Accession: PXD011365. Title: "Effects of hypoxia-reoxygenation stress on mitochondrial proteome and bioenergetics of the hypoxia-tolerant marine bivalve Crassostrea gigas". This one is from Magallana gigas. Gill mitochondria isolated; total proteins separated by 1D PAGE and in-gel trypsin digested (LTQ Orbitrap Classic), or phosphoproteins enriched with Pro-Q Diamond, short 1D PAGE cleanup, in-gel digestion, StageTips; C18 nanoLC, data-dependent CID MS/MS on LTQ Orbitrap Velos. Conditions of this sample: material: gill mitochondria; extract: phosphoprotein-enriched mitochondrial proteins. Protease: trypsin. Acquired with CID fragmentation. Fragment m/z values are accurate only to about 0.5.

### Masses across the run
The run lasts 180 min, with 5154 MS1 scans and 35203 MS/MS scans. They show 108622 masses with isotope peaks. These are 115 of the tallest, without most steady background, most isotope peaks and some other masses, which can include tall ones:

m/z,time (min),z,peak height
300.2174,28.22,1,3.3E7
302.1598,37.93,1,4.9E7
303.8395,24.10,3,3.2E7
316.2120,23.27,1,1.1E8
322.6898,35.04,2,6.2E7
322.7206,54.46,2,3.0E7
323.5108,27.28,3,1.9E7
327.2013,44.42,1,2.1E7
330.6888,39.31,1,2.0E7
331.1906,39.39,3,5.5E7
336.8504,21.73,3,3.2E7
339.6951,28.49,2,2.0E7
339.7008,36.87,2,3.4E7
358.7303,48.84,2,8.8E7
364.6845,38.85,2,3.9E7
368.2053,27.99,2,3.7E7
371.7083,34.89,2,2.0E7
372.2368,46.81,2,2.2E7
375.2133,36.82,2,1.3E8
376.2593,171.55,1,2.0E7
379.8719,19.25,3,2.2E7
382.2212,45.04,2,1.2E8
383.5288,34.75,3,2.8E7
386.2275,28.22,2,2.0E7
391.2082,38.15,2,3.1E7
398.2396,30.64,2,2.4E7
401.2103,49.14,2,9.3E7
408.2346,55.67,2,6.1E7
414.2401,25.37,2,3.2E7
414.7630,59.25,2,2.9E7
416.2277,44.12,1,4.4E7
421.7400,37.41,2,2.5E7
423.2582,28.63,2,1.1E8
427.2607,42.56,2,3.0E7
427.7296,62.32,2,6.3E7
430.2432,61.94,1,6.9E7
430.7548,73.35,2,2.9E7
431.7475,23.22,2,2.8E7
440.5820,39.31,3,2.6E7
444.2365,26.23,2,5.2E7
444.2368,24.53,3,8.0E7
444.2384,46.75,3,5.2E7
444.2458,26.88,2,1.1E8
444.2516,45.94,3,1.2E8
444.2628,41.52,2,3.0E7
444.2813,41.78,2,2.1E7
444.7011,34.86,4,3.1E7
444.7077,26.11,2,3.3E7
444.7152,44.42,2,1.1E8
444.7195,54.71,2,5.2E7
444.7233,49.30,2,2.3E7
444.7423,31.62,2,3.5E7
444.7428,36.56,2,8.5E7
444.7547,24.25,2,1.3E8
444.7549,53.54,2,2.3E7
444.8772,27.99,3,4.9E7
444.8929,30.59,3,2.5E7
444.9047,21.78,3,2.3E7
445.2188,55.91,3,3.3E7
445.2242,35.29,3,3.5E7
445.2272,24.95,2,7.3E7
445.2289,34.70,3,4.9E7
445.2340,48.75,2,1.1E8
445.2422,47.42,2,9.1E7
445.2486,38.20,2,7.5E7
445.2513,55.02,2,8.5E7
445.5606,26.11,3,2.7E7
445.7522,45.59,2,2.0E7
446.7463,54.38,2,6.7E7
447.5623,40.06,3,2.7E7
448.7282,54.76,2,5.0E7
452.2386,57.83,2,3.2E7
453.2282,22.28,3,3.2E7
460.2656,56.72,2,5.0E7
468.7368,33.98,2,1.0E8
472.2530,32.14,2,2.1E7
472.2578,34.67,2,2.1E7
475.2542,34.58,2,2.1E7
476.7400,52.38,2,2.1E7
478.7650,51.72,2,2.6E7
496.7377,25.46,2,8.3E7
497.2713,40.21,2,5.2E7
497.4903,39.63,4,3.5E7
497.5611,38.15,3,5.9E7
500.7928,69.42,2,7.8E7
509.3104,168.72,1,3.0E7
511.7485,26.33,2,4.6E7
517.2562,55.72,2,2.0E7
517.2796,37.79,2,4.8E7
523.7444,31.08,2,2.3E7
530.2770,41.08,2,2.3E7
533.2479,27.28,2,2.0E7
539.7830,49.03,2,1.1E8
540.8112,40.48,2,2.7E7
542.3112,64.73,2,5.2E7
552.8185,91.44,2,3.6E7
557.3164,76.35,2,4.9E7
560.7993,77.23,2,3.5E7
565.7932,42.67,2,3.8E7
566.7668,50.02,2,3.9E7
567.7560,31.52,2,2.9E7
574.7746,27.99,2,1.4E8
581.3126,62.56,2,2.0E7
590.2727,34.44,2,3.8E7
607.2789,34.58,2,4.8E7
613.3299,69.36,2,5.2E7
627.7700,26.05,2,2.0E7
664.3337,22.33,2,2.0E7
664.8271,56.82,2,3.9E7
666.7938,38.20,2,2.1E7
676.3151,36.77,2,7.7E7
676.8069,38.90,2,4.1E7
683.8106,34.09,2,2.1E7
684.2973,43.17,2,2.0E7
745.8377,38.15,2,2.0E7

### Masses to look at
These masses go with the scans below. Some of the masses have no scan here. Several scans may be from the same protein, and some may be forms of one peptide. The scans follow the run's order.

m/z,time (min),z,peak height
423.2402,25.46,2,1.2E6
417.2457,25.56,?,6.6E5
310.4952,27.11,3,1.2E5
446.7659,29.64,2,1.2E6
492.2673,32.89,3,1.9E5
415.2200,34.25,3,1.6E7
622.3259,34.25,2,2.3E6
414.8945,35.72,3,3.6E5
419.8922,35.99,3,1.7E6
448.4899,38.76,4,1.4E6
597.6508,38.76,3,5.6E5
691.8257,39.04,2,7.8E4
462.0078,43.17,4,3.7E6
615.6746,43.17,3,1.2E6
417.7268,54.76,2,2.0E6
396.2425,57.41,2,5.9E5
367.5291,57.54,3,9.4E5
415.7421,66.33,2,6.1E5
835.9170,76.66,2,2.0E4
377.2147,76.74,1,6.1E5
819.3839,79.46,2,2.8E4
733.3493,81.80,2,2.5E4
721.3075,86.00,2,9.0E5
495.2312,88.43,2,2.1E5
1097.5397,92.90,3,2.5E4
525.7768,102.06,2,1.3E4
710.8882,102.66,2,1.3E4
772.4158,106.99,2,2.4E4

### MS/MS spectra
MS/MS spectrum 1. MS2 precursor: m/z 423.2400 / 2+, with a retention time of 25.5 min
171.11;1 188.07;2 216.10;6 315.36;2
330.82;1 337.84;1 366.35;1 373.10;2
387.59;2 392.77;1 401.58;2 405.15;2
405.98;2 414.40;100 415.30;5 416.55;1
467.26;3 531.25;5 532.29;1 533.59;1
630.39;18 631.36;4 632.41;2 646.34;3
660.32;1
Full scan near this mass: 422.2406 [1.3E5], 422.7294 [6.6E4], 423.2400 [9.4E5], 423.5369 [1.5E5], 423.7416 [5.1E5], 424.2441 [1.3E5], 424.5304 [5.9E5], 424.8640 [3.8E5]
Fragment ions: 531.25 -> y5+ | 630.39 -> y6+ | 216.10 -> b2+ | 414.40 -> prec-H2O++ | 532.29 -> y5+ 13C | 631.36 -> y6+ 13C
Interpretation: NTVDVAVK [very high]
Source protein: Tyrosine-protein kinase (A0A8W8KK71, Magallana gigas)

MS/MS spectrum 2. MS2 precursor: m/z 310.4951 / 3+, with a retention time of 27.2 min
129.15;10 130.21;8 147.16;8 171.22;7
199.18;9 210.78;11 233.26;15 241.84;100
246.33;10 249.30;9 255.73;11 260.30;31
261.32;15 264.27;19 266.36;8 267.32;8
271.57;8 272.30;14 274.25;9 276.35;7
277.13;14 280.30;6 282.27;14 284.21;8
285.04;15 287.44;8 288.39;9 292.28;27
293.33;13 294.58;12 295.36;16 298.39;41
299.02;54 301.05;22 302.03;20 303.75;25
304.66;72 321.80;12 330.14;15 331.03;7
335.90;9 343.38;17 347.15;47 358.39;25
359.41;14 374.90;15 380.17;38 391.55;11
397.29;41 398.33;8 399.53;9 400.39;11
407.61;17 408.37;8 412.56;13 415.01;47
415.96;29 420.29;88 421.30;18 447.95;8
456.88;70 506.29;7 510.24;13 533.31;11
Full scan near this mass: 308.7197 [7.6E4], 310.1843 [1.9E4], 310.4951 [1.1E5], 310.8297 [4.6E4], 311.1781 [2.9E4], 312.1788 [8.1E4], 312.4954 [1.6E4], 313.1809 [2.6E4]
Fragment ions: 147.16 -> y1+ | 260.30 -> y2+ | 420.29 -> y3+ | 533.31 -> y4+ | 267.32 -> y4++ | 298.39 -> b2+ | 397.29 -> b3+ | 510.24 -> b4+ | 255.73 -> b4++ | 335.90 -> b5++ | 280.30 -> b2-H2O+ | 304.66 -> prec-H2O+++ | 398.33 -> b3+ 13C | 421.30 -> y3+ 13C
Interpretation: C(cam)HVLC(cam)LK [low]
Source protein: Synembryn-A (A0A8W8NNR9, Magallana gigas), if the peptide is right

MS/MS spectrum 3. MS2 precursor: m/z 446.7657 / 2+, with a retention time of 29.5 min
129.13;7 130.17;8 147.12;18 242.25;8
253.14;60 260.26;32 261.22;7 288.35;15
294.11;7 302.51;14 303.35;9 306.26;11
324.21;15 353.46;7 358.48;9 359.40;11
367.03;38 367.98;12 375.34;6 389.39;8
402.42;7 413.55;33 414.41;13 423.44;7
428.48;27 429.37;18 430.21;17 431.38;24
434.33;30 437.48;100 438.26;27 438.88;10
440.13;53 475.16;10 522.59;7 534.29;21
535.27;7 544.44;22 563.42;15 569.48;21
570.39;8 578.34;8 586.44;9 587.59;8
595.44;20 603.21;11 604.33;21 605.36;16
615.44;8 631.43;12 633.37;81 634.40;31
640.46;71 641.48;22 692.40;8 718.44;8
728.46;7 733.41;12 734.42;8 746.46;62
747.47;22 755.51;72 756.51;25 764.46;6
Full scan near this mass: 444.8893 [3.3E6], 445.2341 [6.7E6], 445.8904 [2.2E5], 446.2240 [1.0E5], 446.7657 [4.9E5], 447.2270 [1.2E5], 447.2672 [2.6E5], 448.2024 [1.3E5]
Fragment ions: 147.12 -> y1+ | 260.26 -> y2+ | 359.40 -> y3+ | 569.48 -> y5+ | 640.46 -> y6+ | 755.51 -> y7+ | 253.14 -> b2+ | 324.21 -> b3+ | 534.29 -> b5+ | 633.37 -> b6+ | 746.46 -> b7+ | 129.13 -> y1-H2O+ | 130.17 -> y1-NH3+ | 242.25 -> y2-H2O+ | 615.44 -> b6-H2O+ | 728.46 -> b7-H2O+ | 718.44 -> a7+ | 437.48 -> prec-H2O++ | 535.27 -> b5+ 13C | 570.39 -> y5+ 13C | 634.40 -> b6+ 13C | 641.48 -> y6+ 13C | 747.47 -> b7+ 13C | 756.51 -> y7+ 13C
Interpretation: HDAPIVLK [very high]
Source protein: aldehyde dehydrogenase (NAD(+)) (A0A8W8HYG4, Magallana gigas)

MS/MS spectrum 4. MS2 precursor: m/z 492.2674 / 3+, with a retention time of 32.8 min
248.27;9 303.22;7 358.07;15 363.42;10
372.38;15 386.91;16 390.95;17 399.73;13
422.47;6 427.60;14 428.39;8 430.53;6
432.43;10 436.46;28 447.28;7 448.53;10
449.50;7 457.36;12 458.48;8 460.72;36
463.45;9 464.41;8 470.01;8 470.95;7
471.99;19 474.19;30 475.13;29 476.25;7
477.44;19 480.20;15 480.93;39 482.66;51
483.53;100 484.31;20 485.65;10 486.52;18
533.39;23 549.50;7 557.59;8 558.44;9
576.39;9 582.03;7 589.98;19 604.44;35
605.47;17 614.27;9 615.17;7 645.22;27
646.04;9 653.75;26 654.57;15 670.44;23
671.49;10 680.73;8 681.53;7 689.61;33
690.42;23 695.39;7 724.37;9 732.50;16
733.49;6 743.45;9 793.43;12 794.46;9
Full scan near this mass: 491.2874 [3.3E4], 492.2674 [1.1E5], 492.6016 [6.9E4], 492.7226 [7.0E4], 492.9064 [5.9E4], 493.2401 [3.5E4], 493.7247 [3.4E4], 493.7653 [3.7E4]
Fragment ions: 248.27 -> y2+ | 432.43 -> y4+ | 533.39 -> y5+ | 604.44 -> y6+ | 732.50 -> y7+ | 589.98 -> y11++ | 689.61 -> y13++ | 743.45 -> b7+ | 372.38 -> b7++ | 471.99 -> b9++ | 436.46 -> b8++ or y12+++ | 614.27 -> b6+ or b12++ | 486.52 -> prec-H2O+++ | 605.47 -> y6+ 13C | 733.49 -> y7+ 13C
Interpretation: PAKPYGEQATALTK [very high]
Source protein: F-ATPase gamma subunit (A0A8W8LM86, Magallana gigas)

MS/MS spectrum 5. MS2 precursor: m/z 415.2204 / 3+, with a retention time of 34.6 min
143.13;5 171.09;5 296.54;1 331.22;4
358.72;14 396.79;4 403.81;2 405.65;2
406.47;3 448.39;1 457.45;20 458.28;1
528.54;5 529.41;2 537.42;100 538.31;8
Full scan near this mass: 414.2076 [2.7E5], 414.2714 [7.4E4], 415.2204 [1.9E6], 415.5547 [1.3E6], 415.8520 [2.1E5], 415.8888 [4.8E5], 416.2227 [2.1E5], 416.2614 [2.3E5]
Fragment ions: 457.45 -> y9++ | 537.42 -> y10++ | 358.72 -> y10+++ | 171.09 -> b2+ | 331.22 -> b3+ | 143.13 -> a2+
Interpretation: GLC(cam)GSIHSSVVK [high]
Source protein: F-ATPase gamma subunit (A0A8W8LM86, Magallana gigas)

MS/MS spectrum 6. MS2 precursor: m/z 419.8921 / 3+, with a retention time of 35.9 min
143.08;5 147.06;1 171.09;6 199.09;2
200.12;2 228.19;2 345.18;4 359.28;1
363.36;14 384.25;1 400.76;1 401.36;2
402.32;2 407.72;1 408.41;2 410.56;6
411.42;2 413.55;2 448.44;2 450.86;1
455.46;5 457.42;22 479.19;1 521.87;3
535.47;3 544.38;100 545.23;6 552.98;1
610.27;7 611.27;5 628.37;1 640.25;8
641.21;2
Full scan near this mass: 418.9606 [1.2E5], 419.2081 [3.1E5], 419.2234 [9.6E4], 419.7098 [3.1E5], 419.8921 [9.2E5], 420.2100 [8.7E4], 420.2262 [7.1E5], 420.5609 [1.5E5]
Against scan 5, this peptide measures about 14.02 Da heavier. The peaks in common include scan 5's b2+. Moved by the same mass, divided by the ion's charge: scan 5's y10++ to 544.38, y10+++ to 363.36.
Fragment ions: 544.38 -> y10++ | 363.36 -> y10+++ | 171.09 -> b2+ | 228.19 -> y2-H2O+ | 143.08 -> a2+ | 457.42 -> y9++ or b9++
Interpretation: GLC(pam)GSIHSSVVK [moderate]
Source protein: F-ATPase gamma subunit (A0A8W8LM86, Magallana gigas), if the peptide is right

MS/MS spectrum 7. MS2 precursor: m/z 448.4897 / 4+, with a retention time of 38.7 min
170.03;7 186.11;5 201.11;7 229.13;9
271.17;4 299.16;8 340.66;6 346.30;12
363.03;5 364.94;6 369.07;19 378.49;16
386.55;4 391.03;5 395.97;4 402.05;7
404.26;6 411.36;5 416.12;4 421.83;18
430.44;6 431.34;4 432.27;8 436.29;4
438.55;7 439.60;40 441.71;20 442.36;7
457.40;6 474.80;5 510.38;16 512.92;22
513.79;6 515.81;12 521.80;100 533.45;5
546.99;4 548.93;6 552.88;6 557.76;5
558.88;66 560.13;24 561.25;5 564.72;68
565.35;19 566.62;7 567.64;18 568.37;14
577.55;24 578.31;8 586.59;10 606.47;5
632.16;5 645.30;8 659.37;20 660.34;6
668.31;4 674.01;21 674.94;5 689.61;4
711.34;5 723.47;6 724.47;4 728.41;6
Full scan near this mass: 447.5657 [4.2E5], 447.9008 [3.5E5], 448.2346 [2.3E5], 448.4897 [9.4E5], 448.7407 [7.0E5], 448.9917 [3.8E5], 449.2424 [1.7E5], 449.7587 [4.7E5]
Fragment ions: 346.30 -> y3+ | 659.37 -> y6+ | 567.64 -> y11++ | 421.83 -> y12+++ | 521.80 -> y15+++ | 564.72 -> y16+++ | 229.13 -> b2+ | 378.49 -> b11+++ | 674.01 -> b13++ | 201.11 -> a2+ | 510.38 -> b10++ or y10-H2O++ | 660.34 -> y6+ 13C
Interpretation: VENADKPGHAIVDVAQK [very high]
Source protein: UspA domain-containing protein (A0A8W8LZT9, Magallana gigas)

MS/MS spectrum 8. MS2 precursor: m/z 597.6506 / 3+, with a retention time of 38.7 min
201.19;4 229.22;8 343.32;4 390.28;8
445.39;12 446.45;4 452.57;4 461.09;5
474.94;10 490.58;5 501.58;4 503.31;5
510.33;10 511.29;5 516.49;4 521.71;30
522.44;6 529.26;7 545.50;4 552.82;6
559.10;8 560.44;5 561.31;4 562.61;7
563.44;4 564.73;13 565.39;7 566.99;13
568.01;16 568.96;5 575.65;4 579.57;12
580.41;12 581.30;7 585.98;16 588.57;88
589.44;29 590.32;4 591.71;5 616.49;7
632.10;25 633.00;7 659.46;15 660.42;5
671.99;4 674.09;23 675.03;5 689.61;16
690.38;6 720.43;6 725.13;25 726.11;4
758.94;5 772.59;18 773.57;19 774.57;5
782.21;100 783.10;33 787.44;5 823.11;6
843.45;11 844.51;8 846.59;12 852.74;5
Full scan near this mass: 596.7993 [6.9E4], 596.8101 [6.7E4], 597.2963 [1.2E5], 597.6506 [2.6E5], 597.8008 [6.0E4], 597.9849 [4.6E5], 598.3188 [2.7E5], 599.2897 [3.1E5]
Same neutral mass as scan 7, in a different charge state and at about the same time. Shared peaks include that scan's b2+, b13++, y6+, y11++, y15+++ and y16+++.
Fragment ions: 445.39 -> y4+ | 560.44 -> y5+ | 659.46 -> y6+ | 772.59 -> y7+ | 843.45 -> y8+ | 568.01 -> y11++ | 632.10 -> y12++ | 689.61 -> y13++ | 725.13 -> y14++ | 782.21 -> y15++ | 521.71 -> y15+++ | 846.59 -> y16++ | 564.73 -> y16+++ | 229.22 -> b2+ | 343.32 -> b3+ | 529.26 -> b5+ | 474.94 -> b9++ | 566.99 -> b11++ | 616.49 -> b12++ | 674.09 -> b13++ | 758.94 -> b15++ | 823.11 -> b16++ | 201.19 -> a2+ | 510.33 -> b10++ or y10-H2O++ | 446.45 -> y4+ 13C | 660.42 -> y6+ 13C
Interpretation: VENADKPGHAIVDVAQK [very high]
Source protein: UspA domain-containing protein (A0A8W8LZT9, Magallana gigas)

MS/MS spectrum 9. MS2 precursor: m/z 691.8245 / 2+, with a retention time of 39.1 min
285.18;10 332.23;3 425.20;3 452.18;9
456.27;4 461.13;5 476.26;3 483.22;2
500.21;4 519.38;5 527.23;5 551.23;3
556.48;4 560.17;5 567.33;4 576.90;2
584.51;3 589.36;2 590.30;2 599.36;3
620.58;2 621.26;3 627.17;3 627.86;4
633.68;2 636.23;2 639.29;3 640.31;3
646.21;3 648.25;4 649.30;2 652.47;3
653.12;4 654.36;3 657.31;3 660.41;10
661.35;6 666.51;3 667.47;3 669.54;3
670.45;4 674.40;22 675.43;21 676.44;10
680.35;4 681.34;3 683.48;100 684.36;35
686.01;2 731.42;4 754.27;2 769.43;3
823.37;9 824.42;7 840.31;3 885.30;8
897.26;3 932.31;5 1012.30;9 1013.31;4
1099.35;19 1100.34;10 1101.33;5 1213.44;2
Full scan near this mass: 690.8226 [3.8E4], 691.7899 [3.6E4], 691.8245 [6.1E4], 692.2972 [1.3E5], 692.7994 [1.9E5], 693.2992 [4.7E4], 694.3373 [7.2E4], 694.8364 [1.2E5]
Fragment ions: 589.36 -> y5+ | 660.41 -> y6+ | 823.37 -> y7+ | 461.13 -> b4+ | 560.17 -> b5+ | 456.27 -> y4-H2O+
Interpretation: (ac)-STDDVYADQAKK [very high]
Source protein: A-kinase anchor protein 14 (CGI_10014559, K1PKR4, Magallana gigas)

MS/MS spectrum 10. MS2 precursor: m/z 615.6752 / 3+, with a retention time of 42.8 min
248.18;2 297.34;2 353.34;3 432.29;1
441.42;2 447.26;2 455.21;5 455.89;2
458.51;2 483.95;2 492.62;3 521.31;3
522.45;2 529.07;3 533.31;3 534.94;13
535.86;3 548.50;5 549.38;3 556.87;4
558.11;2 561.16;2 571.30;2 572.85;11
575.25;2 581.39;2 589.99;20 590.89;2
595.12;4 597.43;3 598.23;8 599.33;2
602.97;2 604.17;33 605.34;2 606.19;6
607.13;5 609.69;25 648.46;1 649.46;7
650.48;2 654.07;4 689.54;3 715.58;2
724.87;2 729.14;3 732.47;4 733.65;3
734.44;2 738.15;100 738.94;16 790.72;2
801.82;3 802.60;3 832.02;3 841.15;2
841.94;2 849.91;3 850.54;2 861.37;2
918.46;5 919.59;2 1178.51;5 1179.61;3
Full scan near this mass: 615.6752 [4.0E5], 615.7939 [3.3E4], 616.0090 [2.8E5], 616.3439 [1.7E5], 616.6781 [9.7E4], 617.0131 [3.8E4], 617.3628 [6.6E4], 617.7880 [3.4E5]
Relative to scan 4, this peptide measures about 370.22 Da heavier. The peaks in common include that scan's y2+, y5+, y6+, y7+, y11++ and y13++.
Fragment ions: 248.18 -> y2+ | 533.31 -> y5+ | 604.17 -> y6+ | 732.47 -> y7+ | 861.37 -> y8+ | 918.46 -> y9+ | 1178.51 -> y11+ | 589.99 -> y11++ | 654.07 -> y12++ | 689.54 -> y13++ | 738.15 -> y14++ | 801.82 -> y15++ | 534.94 -> y15+++ | 572.85 -> y16+++ | 521.31 -> b5-H2O+ | 609.69 -> prec-H2O+++ | 605.34 -> y6+ 13C | 919.59 -> y9+ 13C | 1179.61 -> y11+ 13C
Interpretation: ELKPAKPYGEQATALTK [very high]
Source protein: F-ATPase gamma subunit (A0A8W8LM86, Magallana gigas)

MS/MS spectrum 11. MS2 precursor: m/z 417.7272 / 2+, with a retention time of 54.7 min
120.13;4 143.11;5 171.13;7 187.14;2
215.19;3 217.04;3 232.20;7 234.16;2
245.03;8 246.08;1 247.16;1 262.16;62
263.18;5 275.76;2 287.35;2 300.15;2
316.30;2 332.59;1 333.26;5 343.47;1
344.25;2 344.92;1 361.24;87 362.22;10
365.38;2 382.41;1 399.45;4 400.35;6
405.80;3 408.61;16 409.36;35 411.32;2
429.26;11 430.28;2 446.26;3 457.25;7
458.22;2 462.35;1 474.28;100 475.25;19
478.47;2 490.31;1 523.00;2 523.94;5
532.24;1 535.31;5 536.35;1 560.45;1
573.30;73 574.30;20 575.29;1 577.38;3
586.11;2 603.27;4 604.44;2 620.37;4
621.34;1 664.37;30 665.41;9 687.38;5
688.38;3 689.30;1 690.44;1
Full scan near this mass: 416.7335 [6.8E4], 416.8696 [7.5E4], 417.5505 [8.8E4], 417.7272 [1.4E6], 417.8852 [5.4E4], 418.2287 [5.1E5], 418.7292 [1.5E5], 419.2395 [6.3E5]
Fragment ions: 232.20 -> y2+ | 474.28 -> y4+ | 573.30 -> y5+ | 687.38 -> y6+ | 262.16 -> b2+ | 603.27 -> b5+ | 215.19 -> y2-NH3+ | 245.03 -> b2-NH3+ | 333.26 -> a3+ | 446.26 -> a4+ | 361.24 -> y3+ or b3+ | 408.61 -> prec-H2O++ | 475.25 -> y4+ 13C | 574.30 -> y5+ 13C
Interpretation: FNVIEGR [high]
Source protein: FERM domain-containing protein 8 (CGI_10013978, K1QL55, Magallana gigas)

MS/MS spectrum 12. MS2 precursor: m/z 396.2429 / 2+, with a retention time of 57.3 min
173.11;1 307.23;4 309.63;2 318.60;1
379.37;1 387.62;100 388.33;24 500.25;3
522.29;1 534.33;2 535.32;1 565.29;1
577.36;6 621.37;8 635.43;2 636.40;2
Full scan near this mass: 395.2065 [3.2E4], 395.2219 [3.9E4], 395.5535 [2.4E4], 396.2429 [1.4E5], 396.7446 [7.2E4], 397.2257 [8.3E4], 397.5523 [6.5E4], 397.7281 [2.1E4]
Fragment ions: 500.25 -> b5-H2O+ | 387.62 -> prec-H2O++
Interpretation: VGTFLVR [low]
Source protein: Tyrosine-protein kinase (A0A8W8KK71, Magallana gigas), if the peptide is right

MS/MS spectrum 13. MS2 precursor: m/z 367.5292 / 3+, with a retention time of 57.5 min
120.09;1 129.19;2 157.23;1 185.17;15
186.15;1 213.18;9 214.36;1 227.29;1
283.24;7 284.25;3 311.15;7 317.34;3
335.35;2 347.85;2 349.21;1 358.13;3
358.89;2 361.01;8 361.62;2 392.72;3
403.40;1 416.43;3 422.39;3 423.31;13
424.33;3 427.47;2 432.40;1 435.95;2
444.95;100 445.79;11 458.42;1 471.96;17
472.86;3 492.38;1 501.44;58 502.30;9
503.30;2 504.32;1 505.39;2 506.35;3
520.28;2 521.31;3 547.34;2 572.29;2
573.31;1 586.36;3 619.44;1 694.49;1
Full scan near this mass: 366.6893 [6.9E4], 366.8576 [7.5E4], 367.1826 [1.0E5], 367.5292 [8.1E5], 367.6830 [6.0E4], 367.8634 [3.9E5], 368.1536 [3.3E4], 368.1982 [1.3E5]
Fragment ions: 317.34 -> y3+ | 416.43 -> y7++ | 444.95 -> y8++ | 501.44 -> y9++ | 213.18 -> b2+ | 392.72 -> b7++ | 185.17 -> a2+
Interpretation: VLGHFN(deam)DIGK [very high]
Source protein: F-ATPase gamma subunit (A0A8W8LM86, Magallana gigas)

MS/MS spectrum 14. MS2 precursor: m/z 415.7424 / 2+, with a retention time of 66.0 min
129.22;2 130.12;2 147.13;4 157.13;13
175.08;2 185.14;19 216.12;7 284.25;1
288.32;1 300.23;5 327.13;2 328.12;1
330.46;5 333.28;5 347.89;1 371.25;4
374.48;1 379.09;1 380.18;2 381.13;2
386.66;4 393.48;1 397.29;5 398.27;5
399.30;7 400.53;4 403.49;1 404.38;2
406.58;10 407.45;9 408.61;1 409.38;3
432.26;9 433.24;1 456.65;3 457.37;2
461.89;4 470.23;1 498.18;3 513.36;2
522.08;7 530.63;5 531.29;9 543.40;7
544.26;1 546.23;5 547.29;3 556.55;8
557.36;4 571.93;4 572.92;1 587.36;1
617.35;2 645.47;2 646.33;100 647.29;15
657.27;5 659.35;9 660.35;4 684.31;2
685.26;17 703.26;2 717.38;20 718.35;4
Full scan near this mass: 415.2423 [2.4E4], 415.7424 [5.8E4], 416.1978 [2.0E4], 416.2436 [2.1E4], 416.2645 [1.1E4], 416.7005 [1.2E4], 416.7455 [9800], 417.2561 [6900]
Fragment ions: 147.13 -> y1+ | 333.28 -> y2+ | 432.26 -> y3+ | 531.29 -> y4+ | 646.33 -> y5+ | 717.38 -> y6+ | 185.14 -> b2+ | 300.23 -> b3+ | 399.30 -> b4+ | 498.18 -> b5+ | 684.31 -> b6+ | 513.36 -> y4-H2O+ | 157.13 -> a2+ | 371.25 -> a4+ | 406.58 -> prec-H2O++ | 433.24 -> y3+ 13C | 647.29 -> y5+ 13C | 718.35 -> y6+ 13C
Interpretation: LADVVWK [very high]
Source protein: Calpain-5 (CGI_10008828, K1R1C6, Magallana gigas)

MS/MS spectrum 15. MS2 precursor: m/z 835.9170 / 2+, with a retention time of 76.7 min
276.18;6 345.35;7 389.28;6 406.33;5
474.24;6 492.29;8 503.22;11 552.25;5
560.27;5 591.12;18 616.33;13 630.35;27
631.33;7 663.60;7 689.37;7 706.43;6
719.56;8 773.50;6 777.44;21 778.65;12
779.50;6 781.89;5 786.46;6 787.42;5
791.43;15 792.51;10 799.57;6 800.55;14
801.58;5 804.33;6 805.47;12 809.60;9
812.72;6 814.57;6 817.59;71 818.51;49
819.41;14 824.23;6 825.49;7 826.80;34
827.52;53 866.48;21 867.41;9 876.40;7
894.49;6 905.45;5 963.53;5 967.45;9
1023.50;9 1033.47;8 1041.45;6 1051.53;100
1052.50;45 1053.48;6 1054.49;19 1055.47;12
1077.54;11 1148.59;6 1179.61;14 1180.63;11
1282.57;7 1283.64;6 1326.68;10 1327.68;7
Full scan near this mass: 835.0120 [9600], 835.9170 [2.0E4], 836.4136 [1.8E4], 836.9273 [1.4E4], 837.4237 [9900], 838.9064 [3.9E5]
Fragment ions: 276.18 -> y2+ | 389.28 -> y3+ | 706.43 -> y6+ | 1051.53 -> y9+ | 1179.61 -> y10+ | 1326.68 -> y11+ | 492.29 -> b4+ | 1282.57 -> b11+ | 1033.47 -> y9-H2O+ | 474.24 -> b4-H2O+ | 800.55 -> b7-H2O+ | 826.80 -> prec-H2O++ | 801.58 -> b7-H2O+ 13C | 1052.50 -> y9+ 13C | 1180.63 -> y10+ 13C | 1283.64 -> b11+ 13C | 1327.68 -> y11+ 13C
Interpretation: NTEFKPTFTTDLEK [very high]
Source protein: Corrinoid adenosyltransferase MMAB (A0A8W8K0X1, Magallana gigas)

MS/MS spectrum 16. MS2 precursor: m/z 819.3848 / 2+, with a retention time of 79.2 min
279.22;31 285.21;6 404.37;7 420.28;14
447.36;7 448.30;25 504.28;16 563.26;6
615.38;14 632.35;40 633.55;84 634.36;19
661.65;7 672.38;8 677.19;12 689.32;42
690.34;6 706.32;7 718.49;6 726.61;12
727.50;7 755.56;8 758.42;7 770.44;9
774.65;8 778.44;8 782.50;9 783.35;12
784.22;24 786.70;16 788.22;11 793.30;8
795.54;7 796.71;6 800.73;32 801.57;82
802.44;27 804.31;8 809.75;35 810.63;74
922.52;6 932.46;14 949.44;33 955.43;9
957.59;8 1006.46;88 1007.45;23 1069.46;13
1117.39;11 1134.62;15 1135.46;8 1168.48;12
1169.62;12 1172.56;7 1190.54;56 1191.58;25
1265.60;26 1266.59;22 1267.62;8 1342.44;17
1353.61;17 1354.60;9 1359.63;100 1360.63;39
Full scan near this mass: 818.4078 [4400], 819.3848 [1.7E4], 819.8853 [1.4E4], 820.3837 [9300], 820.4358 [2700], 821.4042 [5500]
Fragment ions: 279.22 -> y2+ | 447.36 -> y4+ | 504.28 -> y5+ | 689.32 -> y7+ | 1006.46 -> y10+ | 1190.54 -> y12+ | 1353.61 -> y13+ | 285.21 -> b3+ | 448.30 -> b4+ | 949.44 -> b9+ | 1134.62 -> b11+ | 1191.58 -> b12+ | 1359.63 -> b14+ | 672.38 -> y7-NH3+ | 1172.56 -> y12-H2O+ | 932.46 -> b9-NH3+ | 420.28 -> a4+ | 758.42 -> a8+ | 615.38 -> b6-NH3+ or y6-NH3+ | 632.35 -> y6+ or b6+ | 810.63 -> prec-H2O++ | 690.34 -> y7+ 13C | 1007.45 -> y10+ 13C | 1135.46 -> b11+ 13C | 1354.60 -> y13+ 13C | 1360.63 -> b14+ 13C
Interpretation: VANYPSPGYGQGPAPY [very high]
Source protein: Cysteine and tyrosine-rich protein 1 (A0A8W8HYN1, Magallana gigas)

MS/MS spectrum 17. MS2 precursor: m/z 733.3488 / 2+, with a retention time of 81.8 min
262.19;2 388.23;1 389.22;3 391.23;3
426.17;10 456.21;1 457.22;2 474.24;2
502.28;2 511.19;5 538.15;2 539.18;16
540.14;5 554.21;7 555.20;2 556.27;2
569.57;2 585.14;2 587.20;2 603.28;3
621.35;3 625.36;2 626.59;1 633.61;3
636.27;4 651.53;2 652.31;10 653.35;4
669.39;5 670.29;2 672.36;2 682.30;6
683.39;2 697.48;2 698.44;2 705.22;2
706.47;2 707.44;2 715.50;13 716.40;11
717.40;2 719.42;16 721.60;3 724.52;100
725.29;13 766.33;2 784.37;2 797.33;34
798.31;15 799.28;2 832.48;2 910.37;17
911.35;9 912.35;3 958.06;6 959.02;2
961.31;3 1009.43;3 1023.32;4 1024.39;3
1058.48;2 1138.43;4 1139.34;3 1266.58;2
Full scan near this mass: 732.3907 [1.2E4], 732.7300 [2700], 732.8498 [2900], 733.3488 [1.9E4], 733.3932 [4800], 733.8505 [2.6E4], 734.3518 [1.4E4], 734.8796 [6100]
Fragment ions: 262.19 -> y2+ | 391.23 -> y3+ | 554.21 -> y4+ | 682.30 -> y5+ | 797.33 -> y6+ | 910.37 -> y7+ | 1138.43 -> y9+ | 1266.58 -> y10+ | 556.27 -> b5+ | 784.37 -> b7+ | 912.35 -> b8+ | 426.17 -> b4-NH3+ | 538.15 -> b5-H2O+ | 539.18 -> b5-NH3+ | 652.31 -> b6-NH3+ | 766.33 -> b7-H2O+ | 1058.48 -> b9-NH3+ | 724.52 -> prec-H2O++ | 540.14 -> b5-NH3+ 13C | 555.20 -> y4+ 13C | 653.35 -> b6-NH3+ 13C | 683.39 -> y5+ 13C | 798.31 -> y6+ 13C | 911.35 -> y7+ 13C | 1139.34 -> y9+ 13C
Interpretation: QAQDLIDQYESR [very high]
Source protein: Phosphoinositide phospholipase C (CGI_10010711, K1PR23, Magallana gigas)

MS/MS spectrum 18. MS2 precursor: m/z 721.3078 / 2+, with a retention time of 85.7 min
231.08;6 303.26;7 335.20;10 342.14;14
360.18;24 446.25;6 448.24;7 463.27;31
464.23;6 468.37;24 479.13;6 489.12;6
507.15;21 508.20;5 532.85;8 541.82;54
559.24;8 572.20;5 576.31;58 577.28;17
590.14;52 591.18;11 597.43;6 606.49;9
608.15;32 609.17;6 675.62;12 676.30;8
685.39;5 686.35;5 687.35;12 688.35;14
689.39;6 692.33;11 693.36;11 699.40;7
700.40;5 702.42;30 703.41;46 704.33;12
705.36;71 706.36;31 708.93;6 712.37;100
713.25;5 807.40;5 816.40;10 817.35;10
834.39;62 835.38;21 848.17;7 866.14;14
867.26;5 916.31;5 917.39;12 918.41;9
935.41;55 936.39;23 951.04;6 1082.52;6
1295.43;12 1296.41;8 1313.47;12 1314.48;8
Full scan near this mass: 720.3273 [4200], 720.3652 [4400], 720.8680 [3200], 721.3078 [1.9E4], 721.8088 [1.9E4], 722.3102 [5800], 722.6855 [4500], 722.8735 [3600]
Fragment ions: none made
Interpretation: unassigned

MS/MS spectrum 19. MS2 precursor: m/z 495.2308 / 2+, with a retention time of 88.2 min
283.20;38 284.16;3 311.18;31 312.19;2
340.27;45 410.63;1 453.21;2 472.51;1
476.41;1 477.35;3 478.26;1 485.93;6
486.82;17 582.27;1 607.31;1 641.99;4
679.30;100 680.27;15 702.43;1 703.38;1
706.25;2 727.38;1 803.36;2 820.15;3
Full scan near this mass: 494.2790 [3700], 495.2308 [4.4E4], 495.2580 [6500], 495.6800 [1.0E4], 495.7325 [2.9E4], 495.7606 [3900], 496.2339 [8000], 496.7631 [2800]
Fragment ions: 679.30 -> y5+ | 340.27 -> y5++ | 311.18 -> b2+ | 283.20 -> a2+ | 680.27 -> y5+ 13C
Interpretation: FYPEFMR [high]
Source protein: FERM domain-containing protein 8 (CGI_10013978, K1QL55, Magallana gigas)

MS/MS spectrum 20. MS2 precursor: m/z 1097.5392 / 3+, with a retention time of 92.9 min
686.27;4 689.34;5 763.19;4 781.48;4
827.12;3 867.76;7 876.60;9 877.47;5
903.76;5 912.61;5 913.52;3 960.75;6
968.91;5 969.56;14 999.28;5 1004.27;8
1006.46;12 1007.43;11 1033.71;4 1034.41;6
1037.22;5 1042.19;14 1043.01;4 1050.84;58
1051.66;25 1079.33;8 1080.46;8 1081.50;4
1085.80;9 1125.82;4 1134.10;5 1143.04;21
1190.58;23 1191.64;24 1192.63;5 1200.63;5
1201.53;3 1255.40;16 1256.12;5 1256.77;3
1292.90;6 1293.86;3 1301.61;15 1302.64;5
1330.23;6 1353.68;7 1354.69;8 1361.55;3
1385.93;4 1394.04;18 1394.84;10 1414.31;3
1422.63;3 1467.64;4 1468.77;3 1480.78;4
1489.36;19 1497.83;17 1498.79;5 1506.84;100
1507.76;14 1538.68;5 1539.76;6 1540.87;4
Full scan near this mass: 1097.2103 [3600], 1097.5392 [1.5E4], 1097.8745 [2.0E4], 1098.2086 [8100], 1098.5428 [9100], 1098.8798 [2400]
Fragment ions: 689.34 -> y7+ | 1006.46 -> y10+ | 1190.58 -> y12+ | 1353.68 -> y13+ | 1467.64 -> y14+ | 1538.68 -> y15+ | 1255.40 -> y24++ | 1489.36 -> y29++ | 781.48 -> b8+ | 1200.63 -> b12+ | 912.61 -> b18++ | 969.56 -> b19++ | 1050.84 -> b20++ | 1143.04 -> b22++ | 1191.64 -> b23++ | 1301.61 -> b25++ | 1330.23 -> b26++ | 1394.04 -> b27++ | 1506.84 -> b30++ | 1042.19 -> b20-H2O++ | 1497.83 -> b30-H2O++ or a15+ | 1201.53 -> b12+ 13C | 1468.77 -> y14+ 13C | 1539.76 -> y15+ 13C
Interpretation: NAQPGTVIHPGQPQ(deam)VQVANYPSPGYGQGPAPY [very low]; NAQPGTVIHPGQPQVQ(deam)VANYPSPGYGQGPAPY [very low]; NAQPGTVIHPGQ(deam)PQVQVANYPSPGYGQGPAPY [very low]; NAQPGTVIHPGQPQVQVAN(deam)YPSPGYGQGPAPY [very low]
Source protein: Cysteine and tyrosine-rich protein 1 (A0A8W8HYN1, Magallana gigas), if the peptide is right

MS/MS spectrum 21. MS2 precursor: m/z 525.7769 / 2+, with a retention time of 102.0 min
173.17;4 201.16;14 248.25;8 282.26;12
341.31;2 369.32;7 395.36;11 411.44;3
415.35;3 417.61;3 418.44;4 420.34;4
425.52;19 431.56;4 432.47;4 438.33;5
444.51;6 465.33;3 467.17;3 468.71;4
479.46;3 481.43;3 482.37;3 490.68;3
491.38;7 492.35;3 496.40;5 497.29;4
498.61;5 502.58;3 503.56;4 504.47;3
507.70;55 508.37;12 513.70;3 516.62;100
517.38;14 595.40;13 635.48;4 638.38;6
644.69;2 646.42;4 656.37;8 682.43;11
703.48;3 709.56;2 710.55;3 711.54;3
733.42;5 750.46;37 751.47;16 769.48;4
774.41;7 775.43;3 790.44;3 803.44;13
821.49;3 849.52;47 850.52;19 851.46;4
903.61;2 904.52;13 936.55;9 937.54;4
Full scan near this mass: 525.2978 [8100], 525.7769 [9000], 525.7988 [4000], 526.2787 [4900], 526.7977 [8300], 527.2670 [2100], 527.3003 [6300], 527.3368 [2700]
Fragment ions: 248.25 -> y2+ | 395.36 -> y3+ | 508.37 -> y4+ | 595.40 -> y5+ | 682.43 -> y6+ | 769.48 -> y7+ | 282.26 -> b3+ | 369.32 -> b4+ | 656.37 -> b7+ | 803.44 -> b8+ | 904.52 -> b9+ | 491.38 -> y4-NH3+ | 438.33 -> b5-H2O+ | 638.38 -> b7-H2O+ | 341.31 -> a4+ | 516.62 -> prec-H2O++ | 492.35 -> y4-NH3+ 13C
Interpretation: (pyro)-QGLSSSLFTK [very high]
Source protein: aldehyde dehydrogenase (NAD(+)) (A0A8W8HYG4, Magallana gigas)

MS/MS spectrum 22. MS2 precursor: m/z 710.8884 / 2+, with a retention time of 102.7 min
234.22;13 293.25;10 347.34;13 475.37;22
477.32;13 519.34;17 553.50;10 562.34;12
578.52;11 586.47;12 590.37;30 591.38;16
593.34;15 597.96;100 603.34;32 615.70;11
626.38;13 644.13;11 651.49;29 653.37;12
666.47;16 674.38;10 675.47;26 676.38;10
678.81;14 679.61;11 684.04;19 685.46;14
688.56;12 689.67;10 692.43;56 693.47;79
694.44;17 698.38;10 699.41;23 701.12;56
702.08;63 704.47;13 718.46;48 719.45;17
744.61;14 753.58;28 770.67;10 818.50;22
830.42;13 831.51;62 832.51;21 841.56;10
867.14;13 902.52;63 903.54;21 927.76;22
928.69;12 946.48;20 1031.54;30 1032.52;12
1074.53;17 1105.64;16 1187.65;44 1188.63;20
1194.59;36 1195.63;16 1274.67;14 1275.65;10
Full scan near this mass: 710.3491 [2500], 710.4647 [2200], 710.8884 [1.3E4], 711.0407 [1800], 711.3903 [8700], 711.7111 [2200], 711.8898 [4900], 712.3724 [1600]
Fragment ions: 234.22 -> y2+ | 347.34 -> y3+ | 903.54 -> y8+ | 1031.54 -> y9+ | 830.42 -> b7+ | 1074.53 -> b9+ | 1187.65 -> b10+ | 1274.67 -> b11+ | 685.46 -> b6-NH3+ | 702.08 -> prec-H2O++ | 1032.52 -> y9+ 13C | 1188.63 -> b10+ 13C | 1275.65 -> b11+ 13C
Interpretation: YLIQAIQEDISK [very high]
Source protein: Afadin (CGI_10020544, K1R9Y0, Magallana gigas)

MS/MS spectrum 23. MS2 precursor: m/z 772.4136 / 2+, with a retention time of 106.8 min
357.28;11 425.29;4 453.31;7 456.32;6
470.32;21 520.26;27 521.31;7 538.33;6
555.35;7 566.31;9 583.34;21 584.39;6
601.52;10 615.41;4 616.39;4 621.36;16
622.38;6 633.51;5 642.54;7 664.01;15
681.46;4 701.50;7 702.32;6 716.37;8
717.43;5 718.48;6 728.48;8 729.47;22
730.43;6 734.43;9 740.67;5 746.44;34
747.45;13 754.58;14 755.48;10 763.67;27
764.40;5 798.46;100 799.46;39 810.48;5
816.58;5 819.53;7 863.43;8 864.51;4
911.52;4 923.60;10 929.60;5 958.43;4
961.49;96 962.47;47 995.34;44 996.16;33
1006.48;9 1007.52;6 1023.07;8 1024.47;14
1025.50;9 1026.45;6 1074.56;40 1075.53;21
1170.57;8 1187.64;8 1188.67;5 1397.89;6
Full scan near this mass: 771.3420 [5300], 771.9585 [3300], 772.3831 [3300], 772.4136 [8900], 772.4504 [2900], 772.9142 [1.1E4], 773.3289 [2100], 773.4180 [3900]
Fragment ions: 538.33 -> y4+ | 701.50 -> y5+ | 798.46 -> y6+ | 961.49 -> y7+ | 1074.56 -> y8+ | 1187.64 -> y9+ | 470.32 -> b4+ | 583.34 -> b5+ | 746.44 -> b6+ | 1006.48 -> b8+ | 520.26 -> y4-H2O+ | 1170.57 -> y9-NH3+ | 453.31 -> b4-NH3+ | 566.31 -> b5-NH3+ | 728.48 -> b6-H2O+ | 729.47 -> b6-NH3+ | 555.35 -> a5+ | 718.48 -> a6+ | 357.28 -> b3+ or y3-H2O+ | 763.67 -> prec-H2O++ | 584.39 -> b5+ 13C | 730.43 -> b6-NH3+ 13C | 747.45 -> b6+ 13C | 799.46 -> y6+ 13C | 962.47 -> y7+ 13C | 1007.52 -> b8+ 13C | 1075.53 -> y8+ 13C | 1188.67 -> y9+ 13C
Interpretation: LNEILYPYYTVR [very high]
Source protein: Phosphoinositide phospholipase C (CGI_10010711, K1PR23, Magallana gigas)

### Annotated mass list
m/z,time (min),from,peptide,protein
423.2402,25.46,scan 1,NTVDVAVK,Tyrosine-protein kinase (A0A8W8KK71)
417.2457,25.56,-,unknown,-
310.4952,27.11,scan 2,C(cam)HVLC(cam)LK (uncertain),"Synembryn-A (A0A8W8NNR9), if the peptide is right"
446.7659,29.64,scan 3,HDAPIVLK,aldehyde dehydrogenase (NAD(+)) (A0A8W8HYG4)
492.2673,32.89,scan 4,PAKPYGEQATALTK,F-ATPase gamma subunit (A0A8W8LM86)
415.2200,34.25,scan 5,GLC(cam)GSIHSSVVK,F-ATPase gamma subunit (A0A8W8LM86)
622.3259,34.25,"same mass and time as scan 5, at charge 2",GLC(cam)GSIHSSVVK,F-ATPase gamma subunit (A0A8W8LM86)
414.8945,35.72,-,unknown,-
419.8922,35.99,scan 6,GLC(pam)GSIHSSVVK (uncertain),"F-ATPase gamma subunit (A0A8W8LM86), if the peptide is right"
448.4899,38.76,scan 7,VENADKPGHAIVDVAQK,UspA domain-containing protein (A0A8W8LZT9)
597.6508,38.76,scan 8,VENADKPGHAIVDVAQK,UspA domain-containing protein (A0A8W8LZT9)
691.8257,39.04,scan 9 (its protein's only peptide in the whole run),(ac)-STDDVYADQAKK,A-kinase anchor protein 14 (K1PKR4) (rests on one peptide)
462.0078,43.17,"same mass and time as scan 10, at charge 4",ELKPAKPYGEQATALTK,F-ATPase gamma subunit (A0A8W8LM86)
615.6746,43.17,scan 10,ELKPAKPYGEQATALTK,F-ATPase gamma subunit (A0A8W8LM86)
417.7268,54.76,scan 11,FNVIEGR,FERM domain-containing protein 8 (K1QL55)
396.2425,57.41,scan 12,VGTFLVR (only a guess),"Tyrosine-protein kinase (A0A8W8KK71), if the peptide is right"
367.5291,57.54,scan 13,VLGHFN(deam)DIGK,F-ATPase gamma subunit (A0A8W8LM86)
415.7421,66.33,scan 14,LADVVWK,Calpain-5 (K1R1C6)
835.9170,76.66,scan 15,NTEFKPTFTTDLEK,Corrinoid adenosyltransferase MMAB (A0A8W8K0X1)
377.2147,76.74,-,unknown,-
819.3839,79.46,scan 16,VANYPSPGYGQGPAPY,Cysteine and tyrosine-rich protein 1 (A0A8W8HYN1)
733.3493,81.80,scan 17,QAQDLIDQYESR,Phosphoinositide phospholipase C (K1PR23)
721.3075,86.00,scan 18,unknown,-
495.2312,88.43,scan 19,FYPEFMR,FERM domain-containing protein 8 (K1QL55)
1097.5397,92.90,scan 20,NAQPGTVIHPGQPQ(deam)VQVANYPSPGYGQGPAPY (only a guess),"Cysteine and tyrosine-rich protein 1 (A0A8W8HYN1), if the peptide is right"
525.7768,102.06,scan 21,(pyro)-QGLSSSLFTK,aldehyde dehydrogenase (NAD(+)) (A0A8W8HYG4)
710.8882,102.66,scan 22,YLIQAIQEDISK,Afadin (K1R9Y0)
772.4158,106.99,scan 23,LNEILYPYYTVR,Phosphoinositide phospholipase C (K1PR23)

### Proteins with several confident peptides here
- Scans 3 and 21: 2 peptides of aldehyde dehydrogenase (NAD(+)) (A0A8W8HYG4, Magallana gigas). These scans cover residues 418-425 and 452-461 of its 538 residues.
- Scans 4, 5, 10 and 13: 4 peptides of F-ATPase gamma subunit (A0A8W8LM86, Magallana gigas). These scans cover residues 56-72, 93-104 and 137-146 of its 317 residues. Scan 6 may belong here too.
- Scans 11 and 19: 2 peptides of FERM domain-containing protein 8 (CGI_10013978, K1QL55, Magallana gigas). These scans cover residues 154-160 and 200-206 of its 803 residues.
- Scans 17 and 23: 2 peptides of Phosphoinositide phospholipase C (CGI_10010711, K1PR23, Magallana gigas). These scans cover residues 202-225 of its 545 residues.